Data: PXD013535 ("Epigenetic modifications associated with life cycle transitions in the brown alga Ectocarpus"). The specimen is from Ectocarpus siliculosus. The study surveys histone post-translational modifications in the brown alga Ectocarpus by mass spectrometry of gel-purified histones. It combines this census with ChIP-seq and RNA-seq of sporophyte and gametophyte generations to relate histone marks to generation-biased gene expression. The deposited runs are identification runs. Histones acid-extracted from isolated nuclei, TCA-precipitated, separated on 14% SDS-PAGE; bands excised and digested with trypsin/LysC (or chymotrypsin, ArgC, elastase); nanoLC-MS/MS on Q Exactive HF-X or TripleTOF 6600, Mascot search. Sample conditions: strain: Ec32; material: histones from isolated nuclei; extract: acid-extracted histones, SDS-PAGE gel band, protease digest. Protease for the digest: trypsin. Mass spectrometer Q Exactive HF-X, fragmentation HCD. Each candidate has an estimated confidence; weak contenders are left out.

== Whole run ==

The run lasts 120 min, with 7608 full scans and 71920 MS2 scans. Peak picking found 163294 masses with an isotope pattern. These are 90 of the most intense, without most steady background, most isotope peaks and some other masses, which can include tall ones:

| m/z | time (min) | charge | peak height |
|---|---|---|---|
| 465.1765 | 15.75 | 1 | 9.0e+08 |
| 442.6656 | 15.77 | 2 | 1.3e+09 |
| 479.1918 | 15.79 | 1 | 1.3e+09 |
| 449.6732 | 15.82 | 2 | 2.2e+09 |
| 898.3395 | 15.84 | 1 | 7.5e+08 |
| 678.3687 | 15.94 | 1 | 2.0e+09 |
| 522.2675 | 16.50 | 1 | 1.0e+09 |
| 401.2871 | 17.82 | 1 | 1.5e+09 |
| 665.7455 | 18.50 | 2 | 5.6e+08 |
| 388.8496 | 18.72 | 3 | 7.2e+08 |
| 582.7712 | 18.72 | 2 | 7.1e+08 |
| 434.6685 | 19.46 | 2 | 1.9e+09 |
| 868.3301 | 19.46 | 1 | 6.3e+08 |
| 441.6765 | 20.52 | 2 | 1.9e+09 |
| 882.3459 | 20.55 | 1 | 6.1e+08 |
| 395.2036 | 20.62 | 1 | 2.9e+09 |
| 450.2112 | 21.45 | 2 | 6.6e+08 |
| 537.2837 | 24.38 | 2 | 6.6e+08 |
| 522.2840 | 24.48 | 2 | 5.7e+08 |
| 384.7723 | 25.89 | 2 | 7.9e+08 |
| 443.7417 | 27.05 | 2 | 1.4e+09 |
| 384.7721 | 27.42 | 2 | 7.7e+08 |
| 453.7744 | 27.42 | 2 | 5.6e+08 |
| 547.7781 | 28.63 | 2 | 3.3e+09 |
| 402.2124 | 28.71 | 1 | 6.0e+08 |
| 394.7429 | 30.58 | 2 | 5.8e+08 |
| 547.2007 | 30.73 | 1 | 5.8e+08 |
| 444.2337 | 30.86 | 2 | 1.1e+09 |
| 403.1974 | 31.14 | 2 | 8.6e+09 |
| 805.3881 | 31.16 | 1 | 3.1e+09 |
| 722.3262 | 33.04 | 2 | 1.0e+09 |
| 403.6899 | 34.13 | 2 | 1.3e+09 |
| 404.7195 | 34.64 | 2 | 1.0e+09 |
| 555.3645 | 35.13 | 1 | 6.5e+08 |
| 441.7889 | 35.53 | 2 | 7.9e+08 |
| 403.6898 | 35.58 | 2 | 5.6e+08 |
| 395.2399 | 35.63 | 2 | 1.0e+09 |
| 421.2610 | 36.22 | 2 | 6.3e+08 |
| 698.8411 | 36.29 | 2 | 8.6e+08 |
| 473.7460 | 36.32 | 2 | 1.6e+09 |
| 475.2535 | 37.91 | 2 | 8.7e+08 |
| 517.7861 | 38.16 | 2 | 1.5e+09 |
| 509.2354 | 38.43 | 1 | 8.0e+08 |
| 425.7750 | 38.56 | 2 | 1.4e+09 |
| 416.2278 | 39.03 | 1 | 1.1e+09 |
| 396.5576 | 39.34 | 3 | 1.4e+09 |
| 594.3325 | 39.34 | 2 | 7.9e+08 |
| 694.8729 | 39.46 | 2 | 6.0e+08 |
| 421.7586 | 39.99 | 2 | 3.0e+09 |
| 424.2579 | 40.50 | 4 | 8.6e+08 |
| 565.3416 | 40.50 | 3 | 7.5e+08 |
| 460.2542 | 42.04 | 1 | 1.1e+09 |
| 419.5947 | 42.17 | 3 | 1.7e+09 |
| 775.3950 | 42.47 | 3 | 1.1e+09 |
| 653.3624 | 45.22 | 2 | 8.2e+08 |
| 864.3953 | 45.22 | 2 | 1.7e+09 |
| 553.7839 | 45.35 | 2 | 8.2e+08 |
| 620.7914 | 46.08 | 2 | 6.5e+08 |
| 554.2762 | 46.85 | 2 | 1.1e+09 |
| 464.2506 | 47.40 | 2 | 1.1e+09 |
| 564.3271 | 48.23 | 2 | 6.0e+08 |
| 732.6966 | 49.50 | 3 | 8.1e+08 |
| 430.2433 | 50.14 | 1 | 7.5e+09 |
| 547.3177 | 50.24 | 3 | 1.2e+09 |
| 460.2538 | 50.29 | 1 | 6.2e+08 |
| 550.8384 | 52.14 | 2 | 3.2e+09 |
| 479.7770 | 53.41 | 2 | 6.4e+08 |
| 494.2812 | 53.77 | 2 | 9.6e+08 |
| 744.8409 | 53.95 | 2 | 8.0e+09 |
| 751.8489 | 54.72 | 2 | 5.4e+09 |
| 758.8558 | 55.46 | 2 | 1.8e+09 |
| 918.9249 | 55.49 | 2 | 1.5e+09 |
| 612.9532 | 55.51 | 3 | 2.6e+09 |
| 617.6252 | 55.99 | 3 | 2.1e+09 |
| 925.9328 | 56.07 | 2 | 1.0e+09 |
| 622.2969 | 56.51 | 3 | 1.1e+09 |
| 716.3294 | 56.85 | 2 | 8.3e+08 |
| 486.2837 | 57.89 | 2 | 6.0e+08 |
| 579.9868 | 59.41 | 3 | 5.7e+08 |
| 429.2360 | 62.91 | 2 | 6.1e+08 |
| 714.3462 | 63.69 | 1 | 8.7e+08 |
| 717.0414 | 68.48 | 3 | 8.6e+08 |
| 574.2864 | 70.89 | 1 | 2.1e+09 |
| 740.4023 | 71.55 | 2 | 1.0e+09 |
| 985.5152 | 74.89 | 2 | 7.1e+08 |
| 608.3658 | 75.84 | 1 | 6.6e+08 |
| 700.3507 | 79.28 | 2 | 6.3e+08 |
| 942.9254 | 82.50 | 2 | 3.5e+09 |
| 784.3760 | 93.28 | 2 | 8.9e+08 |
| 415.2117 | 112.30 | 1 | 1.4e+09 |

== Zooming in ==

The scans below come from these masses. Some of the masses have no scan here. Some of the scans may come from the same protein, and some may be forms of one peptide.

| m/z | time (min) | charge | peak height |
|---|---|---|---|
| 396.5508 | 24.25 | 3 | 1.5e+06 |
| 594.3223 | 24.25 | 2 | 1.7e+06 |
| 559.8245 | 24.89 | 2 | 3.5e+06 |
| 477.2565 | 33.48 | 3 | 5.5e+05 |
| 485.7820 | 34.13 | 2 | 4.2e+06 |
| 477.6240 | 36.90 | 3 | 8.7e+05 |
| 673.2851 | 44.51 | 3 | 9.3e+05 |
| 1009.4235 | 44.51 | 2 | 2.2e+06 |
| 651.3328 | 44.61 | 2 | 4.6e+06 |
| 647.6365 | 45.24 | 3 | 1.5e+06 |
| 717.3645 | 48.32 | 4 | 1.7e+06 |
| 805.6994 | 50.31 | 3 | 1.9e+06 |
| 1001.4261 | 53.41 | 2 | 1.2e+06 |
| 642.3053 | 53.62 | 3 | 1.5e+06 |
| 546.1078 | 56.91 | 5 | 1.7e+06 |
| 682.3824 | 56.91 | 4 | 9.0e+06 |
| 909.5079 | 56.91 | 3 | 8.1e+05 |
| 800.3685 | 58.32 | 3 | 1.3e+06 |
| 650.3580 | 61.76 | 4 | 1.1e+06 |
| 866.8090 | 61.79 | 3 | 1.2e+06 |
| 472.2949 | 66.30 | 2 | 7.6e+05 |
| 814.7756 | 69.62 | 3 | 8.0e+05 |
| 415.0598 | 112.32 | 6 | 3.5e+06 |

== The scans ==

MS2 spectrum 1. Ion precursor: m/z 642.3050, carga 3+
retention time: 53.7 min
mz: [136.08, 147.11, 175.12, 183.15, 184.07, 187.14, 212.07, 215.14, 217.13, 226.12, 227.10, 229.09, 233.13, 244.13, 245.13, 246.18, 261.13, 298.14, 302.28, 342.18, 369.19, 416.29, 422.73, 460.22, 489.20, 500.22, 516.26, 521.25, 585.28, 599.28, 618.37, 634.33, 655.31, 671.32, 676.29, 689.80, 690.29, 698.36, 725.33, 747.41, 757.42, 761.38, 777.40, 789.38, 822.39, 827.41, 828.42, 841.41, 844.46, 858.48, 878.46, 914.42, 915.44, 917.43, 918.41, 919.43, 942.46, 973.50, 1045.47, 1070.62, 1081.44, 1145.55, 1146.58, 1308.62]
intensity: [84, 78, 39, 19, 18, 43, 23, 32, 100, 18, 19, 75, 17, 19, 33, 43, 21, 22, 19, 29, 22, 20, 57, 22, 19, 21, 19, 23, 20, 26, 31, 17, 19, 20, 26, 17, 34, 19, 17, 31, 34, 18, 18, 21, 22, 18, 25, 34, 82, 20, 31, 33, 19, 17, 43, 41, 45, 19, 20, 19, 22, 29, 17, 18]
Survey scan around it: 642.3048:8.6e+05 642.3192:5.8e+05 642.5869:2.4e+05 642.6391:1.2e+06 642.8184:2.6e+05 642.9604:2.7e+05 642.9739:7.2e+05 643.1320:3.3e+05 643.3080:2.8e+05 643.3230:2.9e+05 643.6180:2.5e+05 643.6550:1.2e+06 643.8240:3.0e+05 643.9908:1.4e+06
Peptide call: PFEDKYGDEPEAMAVVK, secure
Assignments: 136.08 imm. Y | 147.11 y1 | 217.13 a2 | 245.13 b2 | 246.18 y2 | 298.14 internal PEA | 416.29 y4 | 422.73 y8²⁺ | 489.20 b4 | 500.22 internal PEAMA | 599.28 b5-H2O | 618.37 y6 | 689.80 b12²⁺ | 747.41 y7 | 844.46 y8 | 914.42 y16²⁺ | 973.50 y9 | 1081.44 b9 | 1145.55 y11 | 1308.62 y12

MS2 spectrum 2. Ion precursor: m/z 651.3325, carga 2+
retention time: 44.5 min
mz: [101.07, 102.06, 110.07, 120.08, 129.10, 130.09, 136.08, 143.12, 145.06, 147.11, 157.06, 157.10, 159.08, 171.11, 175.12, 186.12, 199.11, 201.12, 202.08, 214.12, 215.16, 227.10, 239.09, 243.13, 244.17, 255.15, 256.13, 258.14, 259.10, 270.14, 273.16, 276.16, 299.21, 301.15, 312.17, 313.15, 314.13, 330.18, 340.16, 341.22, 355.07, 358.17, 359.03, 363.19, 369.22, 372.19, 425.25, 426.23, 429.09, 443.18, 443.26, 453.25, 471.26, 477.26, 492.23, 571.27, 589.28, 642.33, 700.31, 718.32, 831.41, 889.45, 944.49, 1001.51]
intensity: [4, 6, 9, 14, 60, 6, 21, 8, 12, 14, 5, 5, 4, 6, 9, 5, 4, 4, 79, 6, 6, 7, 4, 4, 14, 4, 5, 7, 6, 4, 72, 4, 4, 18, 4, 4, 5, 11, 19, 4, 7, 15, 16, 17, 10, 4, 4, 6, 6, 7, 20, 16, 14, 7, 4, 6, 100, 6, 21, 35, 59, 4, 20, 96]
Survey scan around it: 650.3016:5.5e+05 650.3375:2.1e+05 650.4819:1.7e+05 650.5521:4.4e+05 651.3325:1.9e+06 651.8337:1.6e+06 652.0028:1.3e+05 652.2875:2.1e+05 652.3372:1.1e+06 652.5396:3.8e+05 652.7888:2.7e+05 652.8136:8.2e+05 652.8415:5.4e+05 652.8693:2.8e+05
Peptide call: SGGVGLIEPESEK, secure
Assignments: 102.06 imm. E | 129.10 y1-H2O | 130.09 y1-NH3 | 143.12 internal GL-CO | 145.06 b2 | 147.11 y1 | 157.10 internal GV | 171.11 internal GL | 199.11 internal EP-CO | 202.08 b3 | 214.12 internal GGV | 227.10 internal EP | 243.13 internal IE | 258.14 y2-H2O | 273.16 a4 | 276.16 y2 | 301.15 b4 | 314.13 internal PES | 330.18 a5 | 340.16 b5-H2O | 358.17 b5 | 363.19 y3 | 443.18 internal EPES | 443.26 a6 | 453.25 b6-H2O | 471.26 b6 | 492.23 y4 | 571.27 y5-H2O | 589.28 y5 | 642.33 p-H2O²⁺ | 700.31 y6-H2O | 718.32 y6 | 831.41 y7 | 944.49 y8 | 1001.51 y9

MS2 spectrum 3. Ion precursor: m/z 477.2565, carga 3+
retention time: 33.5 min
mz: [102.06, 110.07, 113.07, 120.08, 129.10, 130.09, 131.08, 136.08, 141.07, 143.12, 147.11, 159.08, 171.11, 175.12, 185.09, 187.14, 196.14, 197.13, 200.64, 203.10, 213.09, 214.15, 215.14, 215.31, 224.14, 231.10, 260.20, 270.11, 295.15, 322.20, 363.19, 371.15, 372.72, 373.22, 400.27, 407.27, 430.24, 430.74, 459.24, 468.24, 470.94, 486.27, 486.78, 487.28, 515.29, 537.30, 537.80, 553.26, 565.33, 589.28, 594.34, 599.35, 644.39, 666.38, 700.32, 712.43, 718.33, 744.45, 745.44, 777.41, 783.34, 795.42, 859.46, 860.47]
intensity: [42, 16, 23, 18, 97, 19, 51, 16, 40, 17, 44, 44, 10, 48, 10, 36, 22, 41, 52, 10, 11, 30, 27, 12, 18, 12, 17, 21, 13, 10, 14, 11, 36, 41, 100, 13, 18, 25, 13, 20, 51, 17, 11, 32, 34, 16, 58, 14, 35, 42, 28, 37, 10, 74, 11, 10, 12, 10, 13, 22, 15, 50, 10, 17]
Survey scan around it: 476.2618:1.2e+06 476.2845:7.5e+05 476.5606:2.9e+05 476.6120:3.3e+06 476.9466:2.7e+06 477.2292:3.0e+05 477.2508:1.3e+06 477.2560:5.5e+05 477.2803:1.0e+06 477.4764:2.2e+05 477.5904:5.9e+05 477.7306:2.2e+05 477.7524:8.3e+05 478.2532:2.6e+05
Against scan 2, the neutral mass is about 128.10 Da heavier. The peaks in common include scan 2's y1, y3, y5 and y6. Moved by the same mass: that scan's b5 to 486.27 (b6 here), b6 to 599.35 (b7 here).
Peptide call: KSGGVGLIEPESEK, probable
Assignments: 102.06 imm. E | 129.10 y1-H2O | 130.09 y1-NH3 | 147.11 y1 | 295.15 y5²⁺ | 363.19 y3 | 486.27 b6 | 589.28 y5 | 599.35 b7 | 700.32 y6-H2O | 712.43 b8 | 718.33 y6
Probably mixed in: GTETGTFIK/2 at m/z 477.25, with 159.08 b2 | 260.20 y2 | 407.27 y3 | 565.33 y5 | 666.38 y6 | 795.42 y7

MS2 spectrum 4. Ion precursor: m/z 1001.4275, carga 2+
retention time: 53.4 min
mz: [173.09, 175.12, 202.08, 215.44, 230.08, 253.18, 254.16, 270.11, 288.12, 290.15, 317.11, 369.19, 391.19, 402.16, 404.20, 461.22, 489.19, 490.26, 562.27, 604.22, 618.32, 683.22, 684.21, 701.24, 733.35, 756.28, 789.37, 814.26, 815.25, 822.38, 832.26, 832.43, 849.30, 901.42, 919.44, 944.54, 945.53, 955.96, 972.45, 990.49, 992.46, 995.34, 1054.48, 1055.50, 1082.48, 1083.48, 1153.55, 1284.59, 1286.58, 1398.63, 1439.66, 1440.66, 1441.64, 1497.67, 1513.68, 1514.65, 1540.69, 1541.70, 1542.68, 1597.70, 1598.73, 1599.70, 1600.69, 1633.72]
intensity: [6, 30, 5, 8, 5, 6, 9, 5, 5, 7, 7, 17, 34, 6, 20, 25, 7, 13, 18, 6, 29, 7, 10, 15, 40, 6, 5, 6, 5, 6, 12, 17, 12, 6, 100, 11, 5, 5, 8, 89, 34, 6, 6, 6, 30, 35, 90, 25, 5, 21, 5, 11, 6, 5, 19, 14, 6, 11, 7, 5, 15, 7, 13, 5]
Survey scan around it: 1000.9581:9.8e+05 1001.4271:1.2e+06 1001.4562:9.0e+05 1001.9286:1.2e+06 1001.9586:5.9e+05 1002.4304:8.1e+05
Peptide call: ATDNSDNMYASVDQVTDR, secure
Assignments: 173.09 b2 | 175.12 y1 | 202.08 internal NS | 230.08 internal DN | 270.11 b3-H2O | 288.12 b3 | 290.15 y2 | 317.11 internal DNS | 391.19 y3 | 402.16 b4 | 489.19 b5 | 490.26 y4 | 604.22 b6 | 618.32 y5 | 701.24 b7-NH3 | 733.35 y6 | 849.30 b8 | 919.44 y8 | 990.49 y9 | 995.34 b9-NH3 | 1153.55 y10 | 1284.59 y11 | 1398.63 y12 | 1600.69 y14

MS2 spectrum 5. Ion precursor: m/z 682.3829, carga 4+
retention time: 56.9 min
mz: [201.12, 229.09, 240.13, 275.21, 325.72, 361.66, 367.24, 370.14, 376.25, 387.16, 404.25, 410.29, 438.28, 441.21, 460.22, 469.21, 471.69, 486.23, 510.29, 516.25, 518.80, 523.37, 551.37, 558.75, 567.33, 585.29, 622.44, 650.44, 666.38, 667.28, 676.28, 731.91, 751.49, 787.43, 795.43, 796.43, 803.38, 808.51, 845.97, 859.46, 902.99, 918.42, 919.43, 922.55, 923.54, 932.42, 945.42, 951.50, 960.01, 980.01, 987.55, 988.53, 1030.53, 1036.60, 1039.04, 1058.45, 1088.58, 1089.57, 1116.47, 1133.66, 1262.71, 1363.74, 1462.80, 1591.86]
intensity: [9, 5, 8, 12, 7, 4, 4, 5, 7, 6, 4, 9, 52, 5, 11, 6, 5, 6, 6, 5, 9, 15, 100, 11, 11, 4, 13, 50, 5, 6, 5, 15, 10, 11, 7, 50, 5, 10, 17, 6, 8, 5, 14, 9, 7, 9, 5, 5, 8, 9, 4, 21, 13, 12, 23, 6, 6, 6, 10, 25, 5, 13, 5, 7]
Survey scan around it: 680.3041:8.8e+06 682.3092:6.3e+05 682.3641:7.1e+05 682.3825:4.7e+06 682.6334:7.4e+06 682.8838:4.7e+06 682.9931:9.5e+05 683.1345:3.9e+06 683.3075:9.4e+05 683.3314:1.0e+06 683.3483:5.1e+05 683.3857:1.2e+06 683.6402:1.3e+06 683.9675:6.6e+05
Peptide call: RAPIIVTGNNVEVTEPLKEYVEKK, secure
Assignments: 201.12 internal VT | 229.09 internal NN | 275.21 y2 | 325.72 b6²⁺ | 367.24 b7-H2O²⁺ | 376.25 b7²⁺ | 387.16 internal TGNN | 404.25 y3 | 410.29 a4 | 438.28 b4 | 510.29 b10-NH3²⁺ | 518.80 b10²⁺ | 523.37 a5 | 551.37 b5 | 567.33 y9²⁺ | 622.44 a6 | 650.44 b6 | 666.38 y5 | 731.91 y12²⁺ | 751.49 b7 | 787.43 y13-H2O²⁺ | 796.43 y13²⁺ | 808.51 b8 | 845.97 b16²⁺ | 902.99 y15²⁺ | 922.55 b9 | 951.50 y16-NH3²⁺ | 960.01 y16²⁺ | 980.01 y17-NH3²⁺ | 988.53 y17²⁺ | 1030.53 y18-NH3²⁺ | 1036.60 b10 | 1039.04 y18²⁺ | 1088.58 y19²⁺ | 1133.66 y9 | 1262.71 y10 | 1462.80 y12 | 1591.86 y13

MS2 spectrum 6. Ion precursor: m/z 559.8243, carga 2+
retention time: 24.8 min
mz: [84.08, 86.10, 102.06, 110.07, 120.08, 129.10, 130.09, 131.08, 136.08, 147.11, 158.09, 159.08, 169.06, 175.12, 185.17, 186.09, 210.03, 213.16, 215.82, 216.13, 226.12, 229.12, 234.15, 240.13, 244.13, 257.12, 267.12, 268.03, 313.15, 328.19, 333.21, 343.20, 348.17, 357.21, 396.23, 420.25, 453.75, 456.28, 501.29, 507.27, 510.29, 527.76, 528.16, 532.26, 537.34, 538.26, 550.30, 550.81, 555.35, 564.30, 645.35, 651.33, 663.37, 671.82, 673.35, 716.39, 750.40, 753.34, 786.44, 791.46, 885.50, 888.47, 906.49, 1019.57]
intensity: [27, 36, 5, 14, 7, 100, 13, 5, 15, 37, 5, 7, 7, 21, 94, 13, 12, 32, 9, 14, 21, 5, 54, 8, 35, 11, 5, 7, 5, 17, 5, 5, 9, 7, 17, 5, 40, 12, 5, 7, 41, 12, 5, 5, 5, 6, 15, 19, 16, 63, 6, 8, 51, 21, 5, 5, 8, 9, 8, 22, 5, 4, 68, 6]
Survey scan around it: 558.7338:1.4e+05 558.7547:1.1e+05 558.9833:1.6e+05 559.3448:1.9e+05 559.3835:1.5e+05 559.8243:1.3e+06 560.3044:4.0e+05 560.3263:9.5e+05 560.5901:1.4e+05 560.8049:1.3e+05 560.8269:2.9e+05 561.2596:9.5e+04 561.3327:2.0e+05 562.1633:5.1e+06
Peptide call: VLDKVGSSVSK, secure
Assignments: 84.08 imm. K-NH3 | 86.10 imm. L/I | 129.10 y1-H2O | 130.09 y1-NH3 | 147.11 y1 | 185.17 a2 | 213.16 b2 | 216.13 y2-H2O | 229.12 internal LD | 234.15 y2 | 244.13 internal DK | 328.19 b3 | 333.21 y3 | 343.20 internal DKV | 357.21 internal LDK | 396.23 y8²⁺ | 420.25 y4 | 453.75 y9²⁺ | 456.28 b4 | 501.29 y10-H2O²⁺ | 507.27 y5 | 510.29 y10²⁺ | 537.34 b5-H2O | 555.35 b5 | 564.30 y6 | 645.35 y7-H2O | 663.37 y7 | 786.44 b8 | 791.46 y8 | 885.50 b9 | 888.47 y9-H2O | 906.49 y9 | 1019.57 y10

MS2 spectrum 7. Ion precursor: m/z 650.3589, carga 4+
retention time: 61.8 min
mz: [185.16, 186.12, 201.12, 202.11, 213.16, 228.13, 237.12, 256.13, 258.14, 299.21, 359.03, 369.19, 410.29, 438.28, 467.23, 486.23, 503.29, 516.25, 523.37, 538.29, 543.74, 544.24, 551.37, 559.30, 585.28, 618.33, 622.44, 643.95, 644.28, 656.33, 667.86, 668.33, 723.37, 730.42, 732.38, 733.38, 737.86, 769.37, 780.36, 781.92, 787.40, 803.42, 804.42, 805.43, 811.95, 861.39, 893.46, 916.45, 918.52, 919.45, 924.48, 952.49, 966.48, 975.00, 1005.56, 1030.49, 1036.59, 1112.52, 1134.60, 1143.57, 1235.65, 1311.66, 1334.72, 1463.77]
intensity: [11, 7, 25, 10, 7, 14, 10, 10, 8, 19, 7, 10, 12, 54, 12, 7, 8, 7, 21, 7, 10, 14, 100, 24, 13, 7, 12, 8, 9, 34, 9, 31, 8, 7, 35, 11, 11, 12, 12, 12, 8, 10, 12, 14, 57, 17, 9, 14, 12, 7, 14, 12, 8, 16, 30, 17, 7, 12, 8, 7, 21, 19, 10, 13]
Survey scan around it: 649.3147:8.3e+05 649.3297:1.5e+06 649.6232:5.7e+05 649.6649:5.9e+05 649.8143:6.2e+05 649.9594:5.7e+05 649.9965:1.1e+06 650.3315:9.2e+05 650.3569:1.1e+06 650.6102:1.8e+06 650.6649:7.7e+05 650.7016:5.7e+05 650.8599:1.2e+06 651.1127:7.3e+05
Compared with scan 5, this peptide measures about 128.10 Da lighter. Shared peaks include scan 5's b4, b5 and b10. Moved by the same mass, divided by the ion's charge: scan 5's y5 to 538.29 (y4 here), y9 to 1005.56 (y8 here), y9²⁺ to 503.29 (y8²⁺ here), y10 to 1134.60 (y9 here), y12 to 1334.72 (y11 here).
Peptide call: RAPIIVTGNNVEVTEPLKEYVEK, secure
Assignments: 185.16 internal IV-CO | 213.16 internal IV | 258.14 y2-H2O | 410.29 a4 | 438.28 b4 | 503.29 y8²⁺ | 523.37 a5 | 538.29 y4 | 551.37 b5 | 618.33 y10²⁺ | 667.86 y11²⁺ | 723.37 y12-H2O²⁺ | 730.42 internal PLKEYV | 732.38 y12²⁺ | 781.92 y13²⁺ | 924.48 y16²⁺ | 966.48 y17-NH3²⁺ | 975.00 y17²⁺ | 1005.56 y8 | 1036.59 b10 | 1134.60 y9 | 1235.65 y10 | 1334.72 y11 | 1463.77 y12
Probably mixed in: SITATYPALNFTPHQMR/3 at m/z 650.00, with 201.12 b2 | 668.33 y5 | 769.37 y6 | 916.45 y7 | 1030.49 y8 | 1143.57 y9 | 1311.66 y11

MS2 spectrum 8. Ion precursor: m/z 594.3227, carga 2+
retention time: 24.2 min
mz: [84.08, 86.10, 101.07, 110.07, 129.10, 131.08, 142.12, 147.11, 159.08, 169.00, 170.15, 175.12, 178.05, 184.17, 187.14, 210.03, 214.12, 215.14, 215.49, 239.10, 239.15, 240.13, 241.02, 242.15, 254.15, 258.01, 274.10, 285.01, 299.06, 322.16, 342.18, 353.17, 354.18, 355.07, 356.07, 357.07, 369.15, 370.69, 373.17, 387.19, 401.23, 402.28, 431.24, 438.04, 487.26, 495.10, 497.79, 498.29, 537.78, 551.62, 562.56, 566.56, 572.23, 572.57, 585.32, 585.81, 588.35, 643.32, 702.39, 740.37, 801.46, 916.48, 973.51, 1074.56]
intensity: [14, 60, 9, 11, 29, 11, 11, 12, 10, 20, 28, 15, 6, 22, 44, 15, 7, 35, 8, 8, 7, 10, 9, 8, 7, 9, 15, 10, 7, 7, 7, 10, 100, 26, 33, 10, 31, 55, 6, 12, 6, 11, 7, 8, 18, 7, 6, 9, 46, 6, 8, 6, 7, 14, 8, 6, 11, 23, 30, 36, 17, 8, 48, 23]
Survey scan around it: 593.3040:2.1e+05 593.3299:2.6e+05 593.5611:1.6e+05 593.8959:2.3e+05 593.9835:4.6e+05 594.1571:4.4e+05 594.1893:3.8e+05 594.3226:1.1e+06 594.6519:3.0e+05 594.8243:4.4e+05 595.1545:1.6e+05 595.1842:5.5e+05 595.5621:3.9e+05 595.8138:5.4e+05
Peptide call: ITGDVNADRVK, secure
Assignments: 84.08 imm. K-NH3 | 86.10 imm. L/I | 129.10 y1-H2O | 147.11 y1 | 187.14 a2 | 215.14 b2 | 254.15 b3-H2O | 274.10 internal TGD | 373.17 internal TGDV | 387.19 b4 | 401.23 y7²⁺ | 402.28 y3 | 487.26 y9²⁺ | 537.78 y10²⁺ | 585.32 p-H2O²⁺ | 585.81 p-NH3²⁺ | 588.35 y5 | 702.39 y6 | 801.46 y7 | 916.48 y8 | 973.51 y9 | 1074.56 y10

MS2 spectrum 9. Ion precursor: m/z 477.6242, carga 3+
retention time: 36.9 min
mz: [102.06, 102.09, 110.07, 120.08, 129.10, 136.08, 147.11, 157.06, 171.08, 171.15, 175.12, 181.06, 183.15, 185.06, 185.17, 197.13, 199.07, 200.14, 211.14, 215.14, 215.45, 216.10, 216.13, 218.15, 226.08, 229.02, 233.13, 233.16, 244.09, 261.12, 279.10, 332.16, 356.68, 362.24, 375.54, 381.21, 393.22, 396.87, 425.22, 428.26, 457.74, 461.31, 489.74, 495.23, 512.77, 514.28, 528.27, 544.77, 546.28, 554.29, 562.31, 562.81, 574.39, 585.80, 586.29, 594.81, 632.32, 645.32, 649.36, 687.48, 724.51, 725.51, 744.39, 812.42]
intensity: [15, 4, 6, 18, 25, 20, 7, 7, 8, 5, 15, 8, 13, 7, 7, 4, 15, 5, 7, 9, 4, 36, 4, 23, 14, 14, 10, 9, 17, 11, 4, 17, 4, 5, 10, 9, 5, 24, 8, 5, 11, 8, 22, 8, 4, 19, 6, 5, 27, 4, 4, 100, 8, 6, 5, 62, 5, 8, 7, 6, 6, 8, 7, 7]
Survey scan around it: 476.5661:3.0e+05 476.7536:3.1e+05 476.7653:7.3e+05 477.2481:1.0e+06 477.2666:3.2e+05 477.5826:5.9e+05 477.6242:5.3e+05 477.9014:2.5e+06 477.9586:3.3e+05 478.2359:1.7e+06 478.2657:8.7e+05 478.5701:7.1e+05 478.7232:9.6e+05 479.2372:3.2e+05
Peptide call: SSGKDGIVLLVSKK, probable
Assignments: 129.10 y1-H2O | 147.11 y1 | 157.06 b2-H2O | 362.24 y3 | 461.31 y4 | 574.39 y5 | 645.32 b7 | 687.48 y6 | 744.39 b8

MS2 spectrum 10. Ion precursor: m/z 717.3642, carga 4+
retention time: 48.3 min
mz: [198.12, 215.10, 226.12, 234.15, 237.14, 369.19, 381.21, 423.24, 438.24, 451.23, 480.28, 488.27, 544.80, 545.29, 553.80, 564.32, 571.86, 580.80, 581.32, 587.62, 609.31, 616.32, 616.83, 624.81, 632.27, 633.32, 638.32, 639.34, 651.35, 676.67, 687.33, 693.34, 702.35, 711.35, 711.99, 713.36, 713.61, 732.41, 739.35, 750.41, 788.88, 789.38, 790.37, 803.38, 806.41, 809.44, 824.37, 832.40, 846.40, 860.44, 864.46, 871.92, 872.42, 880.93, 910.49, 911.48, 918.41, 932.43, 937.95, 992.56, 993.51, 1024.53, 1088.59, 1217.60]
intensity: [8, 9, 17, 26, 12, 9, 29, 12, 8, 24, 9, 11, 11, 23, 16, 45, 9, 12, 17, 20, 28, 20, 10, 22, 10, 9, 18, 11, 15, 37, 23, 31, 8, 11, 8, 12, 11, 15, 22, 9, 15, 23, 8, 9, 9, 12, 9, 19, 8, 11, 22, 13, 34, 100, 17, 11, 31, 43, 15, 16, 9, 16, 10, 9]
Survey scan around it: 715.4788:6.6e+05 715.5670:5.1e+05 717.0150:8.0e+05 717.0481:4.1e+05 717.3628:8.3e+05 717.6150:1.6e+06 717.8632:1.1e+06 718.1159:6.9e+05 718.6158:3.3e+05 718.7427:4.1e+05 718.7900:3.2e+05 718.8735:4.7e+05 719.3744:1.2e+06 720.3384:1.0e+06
Peptide call: VDVHLSVNKNPSVSDNHNTEVTVFSK, secure
Assignments: 215.10 b2 | 226.12 b4²⁺ | 234.15 y2 | 237.14 internal VH | 381.21 y3 | 423.24 a4 | 451.23 b4 | 480.28 y4 | 488.27 b9-NH3²⁺ | 544.80 b10-H2O²⁺ | 545.29 b10-NH3²⁺ | 553.80 b10²⁺ | 564.32 b5 | 581.32 y5 | 587.62 y16³⁺ | 638.32 y11²⁺ | 651.35 b6 | 687.33 y12-NH3²⁺ | 732.41 b7-H2O | 739.35 y13²⁺ | 750.41 b7 | 788.88 y14²⁺ | 789.38 y14²⁺+i | 809.44 y7 | 832.40 y15²⁺ | 864.46 b8 | 871.92 y16-H2O²⁺ | 872.42 y16-NH3²⁺ | 880.93 y16²⁺ | 910.49 y8 | 937.95 y17²⁺ | 992.56 b9 | 1024.53 y9 | 1088.59 b10-H2O

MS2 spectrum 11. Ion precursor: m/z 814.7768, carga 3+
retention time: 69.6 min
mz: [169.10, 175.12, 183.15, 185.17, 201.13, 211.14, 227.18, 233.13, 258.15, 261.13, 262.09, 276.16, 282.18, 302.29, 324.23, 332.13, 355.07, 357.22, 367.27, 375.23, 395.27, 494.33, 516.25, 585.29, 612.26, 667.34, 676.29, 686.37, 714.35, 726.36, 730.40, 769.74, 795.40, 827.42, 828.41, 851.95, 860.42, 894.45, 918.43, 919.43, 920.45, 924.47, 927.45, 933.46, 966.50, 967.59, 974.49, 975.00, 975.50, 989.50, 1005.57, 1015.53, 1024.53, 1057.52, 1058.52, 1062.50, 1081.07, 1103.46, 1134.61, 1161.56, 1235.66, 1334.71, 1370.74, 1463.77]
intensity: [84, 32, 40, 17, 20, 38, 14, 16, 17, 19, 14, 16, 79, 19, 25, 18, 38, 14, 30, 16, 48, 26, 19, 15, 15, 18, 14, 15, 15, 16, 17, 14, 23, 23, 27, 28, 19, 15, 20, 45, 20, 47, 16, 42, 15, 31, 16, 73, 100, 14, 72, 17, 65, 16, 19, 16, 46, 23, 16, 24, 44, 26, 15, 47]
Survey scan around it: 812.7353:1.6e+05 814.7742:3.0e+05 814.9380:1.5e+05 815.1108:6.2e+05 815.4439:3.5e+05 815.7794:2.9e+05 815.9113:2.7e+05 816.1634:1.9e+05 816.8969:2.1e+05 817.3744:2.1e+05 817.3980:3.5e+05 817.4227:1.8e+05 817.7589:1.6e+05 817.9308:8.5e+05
Relative to scan 7, this peptide measures about 156.10 Da lighter. Recurring here: scan 7's y8, y9, y10, y11, y12, y16²⁺ and y17²⁺. Moved by the same mass: that scan's b4 to 282.18 (b3 here), b5 to 395.27 (b4 here).
Peptide call: APIIVTGNNVEVTEPLKEYVEK, secure
Assignments: 169.10 b2 | 183.15 internal PI-CO | 201.13 internal VT | 211.14 internal PI | 227.18 internal II | 258.15 y2-H2O | 276.16 y2 | 282.18 b3 | 324.23 internal PII | 357.22 y3-H2O | 367.27 a4 | 375.23 y3 | 395.27 b4 | 494.33 b5 | 667.34 y5 | 924.47 y16²⁺ | 975.00 y17²⁺ | 975.50 y17²⁺+i | 1005.57 y8 | 1015.53 y18-H2O²⁺ | 1024.53 y18²⁺ | 1081.07 y19²⁺ | 1134.61 y9 | 1235.66 y10 | 1334.71 y11 | 1463.77 y12

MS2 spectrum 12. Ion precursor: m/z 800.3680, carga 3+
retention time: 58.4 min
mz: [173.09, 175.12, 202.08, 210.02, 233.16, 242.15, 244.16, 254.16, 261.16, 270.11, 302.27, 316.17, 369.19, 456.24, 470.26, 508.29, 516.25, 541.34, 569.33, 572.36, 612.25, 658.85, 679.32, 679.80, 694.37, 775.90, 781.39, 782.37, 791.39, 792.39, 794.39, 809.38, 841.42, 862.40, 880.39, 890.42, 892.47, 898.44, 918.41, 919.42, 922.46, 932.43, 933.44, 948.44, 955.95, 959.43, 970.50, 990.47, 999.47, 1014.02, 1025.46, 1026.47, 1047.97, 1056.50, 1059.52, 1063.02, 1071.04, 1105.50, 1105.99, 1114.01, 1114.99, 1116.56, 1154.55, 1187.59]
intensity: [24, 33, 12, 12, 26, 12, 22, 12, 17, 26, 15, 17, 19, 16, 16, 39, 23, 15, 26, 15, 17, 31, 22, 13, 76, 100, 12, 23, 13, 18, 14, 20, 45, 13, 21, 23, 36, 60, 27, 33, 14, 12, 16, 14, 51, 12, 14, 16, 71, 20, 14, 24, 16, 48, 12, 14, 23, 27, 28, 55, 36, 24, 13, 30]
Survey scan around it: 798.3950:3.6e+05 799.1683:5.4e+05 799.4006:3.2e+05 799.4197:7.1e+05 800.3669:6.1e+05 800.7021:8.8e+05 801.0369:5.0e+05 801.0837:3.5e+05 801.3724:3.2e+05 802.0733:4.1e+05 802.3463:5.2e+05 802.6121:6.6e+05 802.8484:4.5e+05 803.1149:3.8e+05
Peptide call: ATDNSDNMYASVDQVTDRIQR, secure
Assignments: 173.09 b2 | 175.12 y1 | 202.08 internal NS | 242.15 internal IQ | 270.11 b3-H2O | 508.29 y8²⁺ | 572.36 y4 | 658.85 y11²⁺ | 694.37 y12²⁺ | 775.90 y13²⁺ | 841.42 y14²⁺ | 898.44 y15²⁺ | 955.95 y16²⁺ | 990.47 y17-H2O²⁺ | 999.47 y17²⁺ | 1047.97 y18-NH3²⁺ | 1056.50 y18²⁺ | 1105.50 y19-NH3²⁺ | 1114.01 y19²⁺

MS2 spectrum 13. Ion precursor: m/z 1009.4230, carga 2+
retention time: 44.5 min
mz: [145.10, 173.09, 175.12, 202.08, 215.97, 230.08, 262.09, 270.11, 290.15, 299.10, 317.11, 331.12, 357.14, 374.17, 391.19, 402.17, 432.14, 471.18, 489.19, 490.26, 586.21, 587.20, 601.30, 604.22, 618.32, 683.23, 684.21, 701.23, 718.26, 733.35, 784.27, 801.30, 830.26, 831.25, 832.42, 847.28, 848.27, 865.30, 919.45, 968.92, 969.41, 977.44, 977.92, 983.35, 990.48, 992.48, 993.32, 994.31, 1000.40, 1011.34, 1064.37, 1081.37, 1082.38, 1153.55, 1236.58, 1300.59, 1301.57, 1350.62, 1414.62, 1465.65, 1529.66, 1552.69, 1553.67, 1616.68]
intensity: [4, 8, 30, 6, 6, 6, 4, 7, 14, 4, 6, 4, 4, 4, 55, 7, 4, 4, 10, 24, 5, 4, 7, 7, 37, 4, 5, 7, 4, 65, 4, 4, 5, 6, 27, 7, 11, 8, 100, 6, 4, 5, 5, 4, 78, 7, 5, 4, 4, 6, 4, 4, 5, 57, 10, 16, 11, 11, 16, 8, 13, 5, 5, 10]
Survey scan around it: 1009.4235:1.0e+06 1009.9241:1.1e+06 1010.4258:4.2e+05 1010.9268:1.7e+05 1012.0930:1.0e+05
Against scan 4, the neutral mass is about 15.99 Da heavier. Shared peaks include scan 4's y2, y3, y4, y5, y6, y8, y9 and y10. Moved by the same mass: scan 4's b8 to 865.30, y11 to 1300.59, y12 to 1414.62, y14 to 1616.68.
Peptide call: ATDNSDNM[Oxidation]YASVDQVTDR, secure
Assignments: 145.10 a2 | 173.09 b2 | 175.12 y1 | 202.08 internal NS | 230.08 internal DN | 262.09 internal NM[Oxidation] | 270.11 b3-H2O | 290.15 y2 | 299.10 internal DNS-H2O | 317.11 internal DNS | 331.12 internal TDN | 374.17 y3-NH3 | 391.19 y3 | 402.17 b4 | 432.14 internal DNSD | 471.18 b5-H2O | 489.19 b5 | 490.26 y4 | 586.21 b6-H2O | 587.20 b6-NH3 | 601.30 y5-NH3 | 604.22 b6 | 618.32 y5 | 718.26 b7 | 733.35 y6 | 801.30 b8-CH4SO | 832.42 y7 | 847.28 b8-H2O | 848.27 b8-NH3 | 865.30 b8 | 919.45 y8 | 990.48 y9 | 1011.34 b9-NH3 | 1082.38 b10-NH3 | 1153.55 y10 | 1236.58 y11-CH4SO | 1300.59 y11 | 1350.62 y12-CH4SO | 1414.62 y12 | 1465.65 y13-CH4SO | 1529.66 y13 | 1552.69 y14-CH4SO | 1616.68 y14

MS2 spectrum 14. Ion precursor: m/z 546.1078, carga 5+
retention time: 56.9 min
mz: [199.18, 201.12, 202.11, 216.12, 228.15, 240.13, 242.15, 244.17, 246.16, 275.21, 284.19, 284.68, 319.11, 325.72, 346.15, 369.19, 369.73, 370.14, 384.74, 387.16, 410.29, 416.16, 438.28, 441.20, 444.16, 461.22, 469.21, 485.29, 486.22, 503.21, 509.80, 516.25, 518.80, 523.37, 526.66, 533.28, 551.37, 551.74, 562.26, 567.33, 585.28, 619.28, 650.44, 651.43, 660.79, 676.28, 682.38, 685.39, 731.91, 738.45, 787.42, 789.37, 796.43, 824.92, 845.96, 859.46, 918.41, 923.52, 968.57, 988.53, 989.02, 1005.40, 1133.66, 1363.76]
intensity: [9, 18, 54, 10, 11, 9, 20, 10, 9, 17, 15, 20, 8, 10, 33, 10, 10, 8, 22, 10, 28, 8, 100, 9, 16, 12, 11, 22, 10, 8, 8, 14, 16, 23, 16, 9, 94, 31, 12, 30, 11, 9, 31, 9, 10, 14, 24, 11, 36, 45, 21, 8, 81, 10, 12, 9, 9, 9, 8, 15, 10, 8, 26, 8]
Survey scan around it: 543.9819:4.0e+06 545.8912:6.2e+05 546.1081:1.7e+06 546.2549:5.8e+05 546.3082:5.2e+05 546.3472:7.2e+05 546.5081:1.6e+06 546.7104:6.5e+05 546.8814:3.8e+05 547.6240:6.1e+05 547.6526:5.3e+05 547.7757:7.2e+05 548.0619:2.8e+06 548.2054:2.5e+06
The same neutral mass as scan 5, in a different charge state and at about the same time. The peaks in common include that scan's b10²⁺, b16²⁺, y2, y9, y9²⁺, y12²⁺, y13²⁺ and y17²⁺.
Peptide call: RAPIIVTGNNVEVTEPLKEYVEKK, secure
Assignments: 201.12 internal VT | 228.15 b2 | 275.21 y2 | 325.72 b6²⁺ | 387.16 internal TGNN | 410.29 a4 | 438.28 b4 | 509.80 b10-H2O²⁺ | 518.80 b10²⁺ | 523.37 a5 | 551.37 b5 | 567.33 y9²⁺ | 650.44 b6 | 731.91 y12²⁺ | 787.42 y13-H2O²⁺ | 796.43 y13²⁺ | 845.96 b16²⁺ | 923.52 y7 | 988.53 y17²⁺ | 1133.66 y9 | 1363.76 b13

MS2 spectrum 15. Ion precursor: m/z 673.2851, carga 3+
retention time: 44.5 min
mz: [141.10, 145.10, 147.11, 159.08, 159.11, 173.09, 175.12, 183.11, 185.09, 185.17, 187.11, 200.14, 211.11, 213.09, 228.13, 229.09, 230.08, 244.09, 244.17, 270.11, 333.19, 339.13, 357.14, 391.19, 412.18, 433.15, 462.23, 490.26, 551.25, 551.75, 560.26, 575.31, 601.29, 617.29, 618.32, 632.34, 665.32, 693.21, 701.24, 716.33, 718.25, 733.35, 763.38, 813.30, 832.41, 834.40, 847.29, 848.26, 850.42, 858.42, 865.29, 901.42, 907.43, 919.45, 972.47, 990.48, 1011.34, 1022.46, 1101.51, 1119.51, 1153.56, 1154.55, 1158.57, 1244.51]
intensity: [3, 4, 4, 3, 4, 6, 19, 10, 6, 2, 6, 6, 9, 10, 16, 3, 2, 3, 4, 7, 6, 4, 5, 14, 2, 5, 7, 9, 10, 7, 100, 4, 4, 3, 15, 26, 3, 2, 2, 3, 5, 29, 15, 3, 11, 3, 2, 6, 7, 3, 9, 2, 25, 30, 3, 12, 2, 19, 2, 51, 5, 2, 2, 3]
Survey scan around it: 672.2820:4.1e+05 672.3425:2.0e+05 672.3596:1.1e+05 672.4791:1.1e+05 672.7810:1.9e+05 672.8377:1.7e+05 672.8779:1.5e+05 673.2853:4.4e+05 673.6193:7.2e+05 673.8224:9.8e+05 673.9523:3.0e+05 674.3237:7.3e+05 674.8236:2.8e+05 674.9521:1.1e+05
The same neutral mass as scan 13, in a different charge state and at about the same time. Recurring here: that scan's y1, y3, y4, y5, y6, y7, y8 and y9.
Peptide call: ATDNSDNM[Oxidation]YASVDQVTDR, secure
Assignments: 145.10 a2 | 173.09 b2 | 175.12 y1 | 270.11 b3-H2O | 391.19 y3 | 490.26 y4 | 601.29 y5-NH3 | 618.32 y5 | 701.24 b7-NH3 | 716.33 y6-NH3 | 733.35 y6 | 832.41 y7 | 847.29 b8-H2O | 865.29 b8 | 919.45 y8 | 972.47 y9-H2O | 990.48 y9 | 1011.34 b9-NH3
Probably mixed in: LNPDGSMGLEASR/2 at m/z 673.82, with 228.13 b2 | 333.19 y3 | 462.23 y4 | 575.31 y5 | 632.34 y6 | 763.38 y7 | 907.43 y9 | 1022.46 y10 | 1119.51 y11

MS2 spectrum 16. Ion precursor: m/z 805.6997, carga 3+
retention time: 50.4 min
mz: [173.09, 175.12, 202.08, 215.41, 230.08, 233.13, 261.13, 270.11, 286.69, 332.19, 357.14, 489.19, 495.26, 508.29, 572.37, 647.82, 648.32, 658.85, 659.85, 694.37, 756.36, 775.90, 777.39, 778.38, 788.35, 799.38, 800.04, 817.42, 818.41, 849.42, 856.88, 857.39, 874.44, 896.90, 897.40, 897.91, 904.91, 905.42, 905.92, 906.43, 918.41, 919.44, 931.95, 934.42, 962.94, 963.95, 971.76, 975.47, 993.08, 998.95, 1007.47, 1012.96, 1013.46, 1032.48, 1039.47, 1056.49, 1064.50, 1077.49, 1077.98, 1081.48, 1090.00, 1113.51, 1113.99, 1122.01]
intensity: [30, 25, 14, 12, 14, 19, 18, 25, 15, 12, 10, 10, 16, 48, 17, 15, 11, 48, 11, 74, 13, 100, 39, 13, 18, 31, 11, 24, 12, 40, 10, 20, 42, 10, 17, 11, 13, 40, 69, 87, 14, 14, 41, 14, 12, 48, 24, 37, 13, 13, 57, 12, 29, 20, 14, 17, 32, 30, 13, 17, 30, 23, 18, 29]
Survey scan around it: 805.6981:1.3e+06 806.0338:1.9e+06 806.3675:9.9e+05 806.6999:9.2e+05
Compared with scan 12, this peptide measures about 16.00 Da heavier. The peaks in common include scan 12's b2, y1, y4, y8²⁺, y11²⁺, y12²⁺ and y13²⁺. Shifted by that mass, divided by the ion's charge: that scan's y14²⁺ to 849.42, y15²⁺ to 906.43, y16²⁺ to 963.95, y17²⁺ to 1007.47, y18²⁺ to 1064.50.
Peptide call: ATDNSDNM[Oxidation]YASVDQVTDRIQR, secure
Assignments: 173.09 b2 | 175.12 y1 | 202.08 internal NS | 230.08 internal DN | 270.11 b3-H2O | 286.69 y4²⁺ | 489.19 b5 | 508.29 y8²⁺ | 572.37 y4 | 658.85 y11²⁺ | 694.37 y12²⁺ | 775.90 y13²⁺ | 817.42 y14-CH4SO²⁺ | 849.42 y14²⁺ | 874.44 y15-CH4SO²⁺ | 906.43 y15²⁺ | 931.95 y16-CH4SO²⁺ | 963.95 y16²⁺ | 975.47 y17-CH4SO²⁺ | 998.95 y17-NH3²⁺ | 1007.47 y17²⁺ | 1064.50 y18²⁺ | 1090.00 y19-CH4SO²⁺ | 1122.01 y19²⁺

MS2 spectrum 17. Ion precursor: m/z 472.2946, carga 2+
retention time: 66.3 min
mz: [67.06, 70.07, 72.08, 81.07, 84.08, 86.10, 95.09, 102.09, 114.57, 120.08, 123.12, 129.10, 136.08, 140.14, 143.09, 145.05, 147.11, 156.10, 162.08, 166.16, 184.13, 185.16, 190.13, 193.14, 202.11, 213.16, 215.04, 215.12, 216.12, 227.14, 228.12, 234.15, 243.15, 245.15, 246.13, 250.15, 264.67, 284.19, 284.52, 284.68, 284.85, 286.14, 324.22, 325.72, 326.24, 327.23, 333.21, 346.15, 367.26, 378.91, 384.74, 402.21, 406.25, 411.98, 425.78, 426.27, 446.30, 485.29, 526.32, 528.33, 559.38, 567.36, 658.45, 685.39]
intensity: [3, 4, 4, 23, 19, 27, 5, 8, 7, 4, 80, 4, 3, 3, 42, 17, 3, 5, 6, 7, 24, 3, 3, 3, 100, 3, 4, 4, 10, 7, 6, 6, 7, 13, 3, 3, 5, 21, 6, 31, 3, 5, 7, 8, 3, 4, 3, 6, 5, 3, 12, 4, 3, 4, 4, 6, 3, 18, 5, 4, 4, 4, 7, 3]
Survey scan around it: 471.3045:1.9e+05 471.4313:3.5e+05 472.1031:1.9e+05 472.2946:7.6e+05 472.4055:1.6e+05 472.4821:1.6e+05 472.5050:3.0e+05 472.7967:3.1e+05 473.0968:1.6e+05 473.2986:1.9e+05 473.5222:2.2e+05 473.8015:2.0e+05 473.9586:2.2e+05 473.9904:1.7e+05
Peptide call: DGIVLLVSK, probable
Assignments: 72.08 imm. V | 84.08 imm. K-NH3 | 86.10 imm. L/I | 129.10 y1-H2O | 147.11 y1 | 234.15 y2 | 286.14 b3 | 333.21 y3 | 446.30 y4 | 559.38 y5 | 658.45 y6

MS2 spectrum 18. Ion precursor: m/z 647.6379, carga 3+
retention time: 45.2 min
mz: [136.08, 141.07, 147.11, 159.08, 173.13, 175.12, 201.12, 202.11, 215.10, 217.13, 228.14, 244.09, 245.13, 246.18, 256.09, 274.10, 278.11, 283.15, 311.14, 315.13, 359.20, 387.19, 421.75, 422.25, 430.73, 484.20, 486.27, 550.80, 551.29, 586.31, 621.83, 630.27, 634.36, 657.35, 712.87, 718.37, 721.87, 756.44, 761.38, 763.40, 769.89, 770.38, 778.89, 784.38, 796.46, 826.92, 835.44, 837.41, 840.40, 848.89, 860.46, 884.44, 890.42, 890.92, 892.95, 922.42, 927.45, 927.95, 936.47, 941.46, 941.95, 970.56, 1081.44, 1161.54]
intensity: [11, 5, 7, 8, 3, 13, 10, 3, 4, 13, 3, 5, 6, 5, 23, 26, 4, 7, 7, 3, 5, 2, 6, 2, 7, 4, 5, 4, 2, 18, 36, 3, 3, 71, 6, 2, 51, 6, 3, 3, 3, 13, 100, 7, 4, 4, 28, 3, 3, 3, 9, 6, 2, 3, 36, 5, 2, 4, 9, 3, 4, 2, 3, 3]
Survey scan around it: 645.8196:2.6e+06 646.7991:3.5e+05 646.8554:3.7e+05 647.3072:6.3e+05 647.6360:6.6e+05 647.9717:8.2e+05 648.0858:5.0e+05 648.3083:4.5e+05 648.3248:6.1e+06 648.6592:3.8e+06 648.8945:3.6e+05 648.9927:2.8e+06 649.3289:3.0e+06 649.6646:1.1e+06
Compared with scan 1, the neutral mass is about 16.00 Da heavier. Shared peaks include that scan's b2, b9, y1 and y2. Shifted by that mass, divided by the ion's charge: scan 1's y6 to 634.36, y7 to 763.40, y8 to 860.46, y8²⁺ to 430.73, y11 to 1161.54.
Peptide call: PFEDKYGDEPEAM[Oxidation]AVVK, probable
Assignments: 136.08 imm. Y | 147.11 y1 | 173.13 y3²⁺ | 217.13 a2 | 245.13 b2 | 246.18 y2 | 430.73 y8²⁺ | 634.36 y6 | 763.40 y7 | 784.38 y14²⁺ | 796.46 y8-CH4SO | 848.89 y15²⁺ | 860.46 y8 | 922.42 y16²⁺ | 1081.44 b9 | 1161.54 y11

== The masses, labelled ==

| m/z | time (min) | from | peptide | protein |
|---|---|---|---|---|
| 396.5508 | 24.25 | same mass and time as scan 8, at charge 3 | ITGDVNADRVK | Uncharacterized protein (D7FLE8) |
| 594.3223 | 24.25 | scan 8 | ITGDVNADRVK | Uncharacterized protein (D7FLE8) |
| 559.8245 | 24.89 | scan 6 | VLDKVGSSVSK | rps22 |
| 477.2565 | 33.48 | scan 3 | KSGGVGLIEPESEK | rps22 |
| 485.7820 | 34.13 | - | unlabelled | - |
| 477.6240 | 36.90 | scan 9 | SSGKDGIVLLVSKK | Uncharacterized protein (D7FLE8) |
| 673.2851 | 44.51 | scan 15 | ATDNSDNM[Oxidation]YASVDQVTDR | rps22 |
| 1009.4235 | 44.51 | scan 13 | ATDNSDNM[Oxidation]YASVDQVTDR | rps22 |
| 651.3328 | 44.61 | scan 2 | SGGVGLIEPESEK | rps22 |
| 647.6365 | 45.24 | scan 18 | PFEDKYGDEPEAM[Oxidation]AVVK | rps22 |
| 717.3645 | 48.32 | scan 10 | VDVHLSVNKNPSVSDNHNTEVTVFSK | rps22 |
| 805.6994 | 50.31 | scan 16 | ATDNSDNM[Oxidation]YASVDQVTDRIQR | rps22 |
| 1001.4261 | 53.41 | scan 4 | ATDNSDNMYASVDQVTDR | rps22 |
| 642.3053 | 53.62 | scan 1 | PFEDKYGDEPEAMAVVK | rps22 |
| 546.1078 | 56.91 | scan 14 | RAPIIVTGNNVEVTEPLKEYVEKK | rps22 |
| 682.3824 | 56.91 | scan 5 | RAPIIVTGNNVEVTEPLKEYVEKK | rps22 |
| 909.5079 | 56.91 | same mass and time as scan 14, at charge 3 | RAPIIVTGNNVEVTEPLKEYVEKK | rps22 |
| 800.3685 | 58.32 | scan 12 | ATDNSDNMYASVDQVTDRIQR | rps22 |
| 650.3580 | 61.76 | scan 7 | RAPIIVTGNNVEVTEPLKEYVEK | rps22 |
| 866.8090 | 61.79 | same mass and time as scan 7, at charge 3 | RAPIIVTGNNVEVTEPLKEYVEK | rps22 |
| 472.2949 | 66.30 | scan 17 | DGIVLLVSK | Uncharacterized protein (D7FLE8) |
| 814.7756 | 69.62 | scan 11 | APIIVTGNNVEVTEPLKEYVEK | rps22 |
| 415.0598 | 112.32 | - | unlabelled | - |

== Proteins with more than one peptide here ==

- Scans 1, 2, 3, 4, 5, 6, 7, 10, 11, 12, 13, 14, 15, 16 and 18: 10 peptides of Ribosomal protein rpS22, plastidal (rps22, D8LG85). These scans cover residues 65-88, 92-128, 134-154, 197-213 and 256-269 of its 269 residues.
- Scans 8, 9 and 17: 3 peptides of Uncharacterized protein (Esi_0159_0052, D7FLE8). These scans cover residues 149-159 and 290-303 of its 334 residues.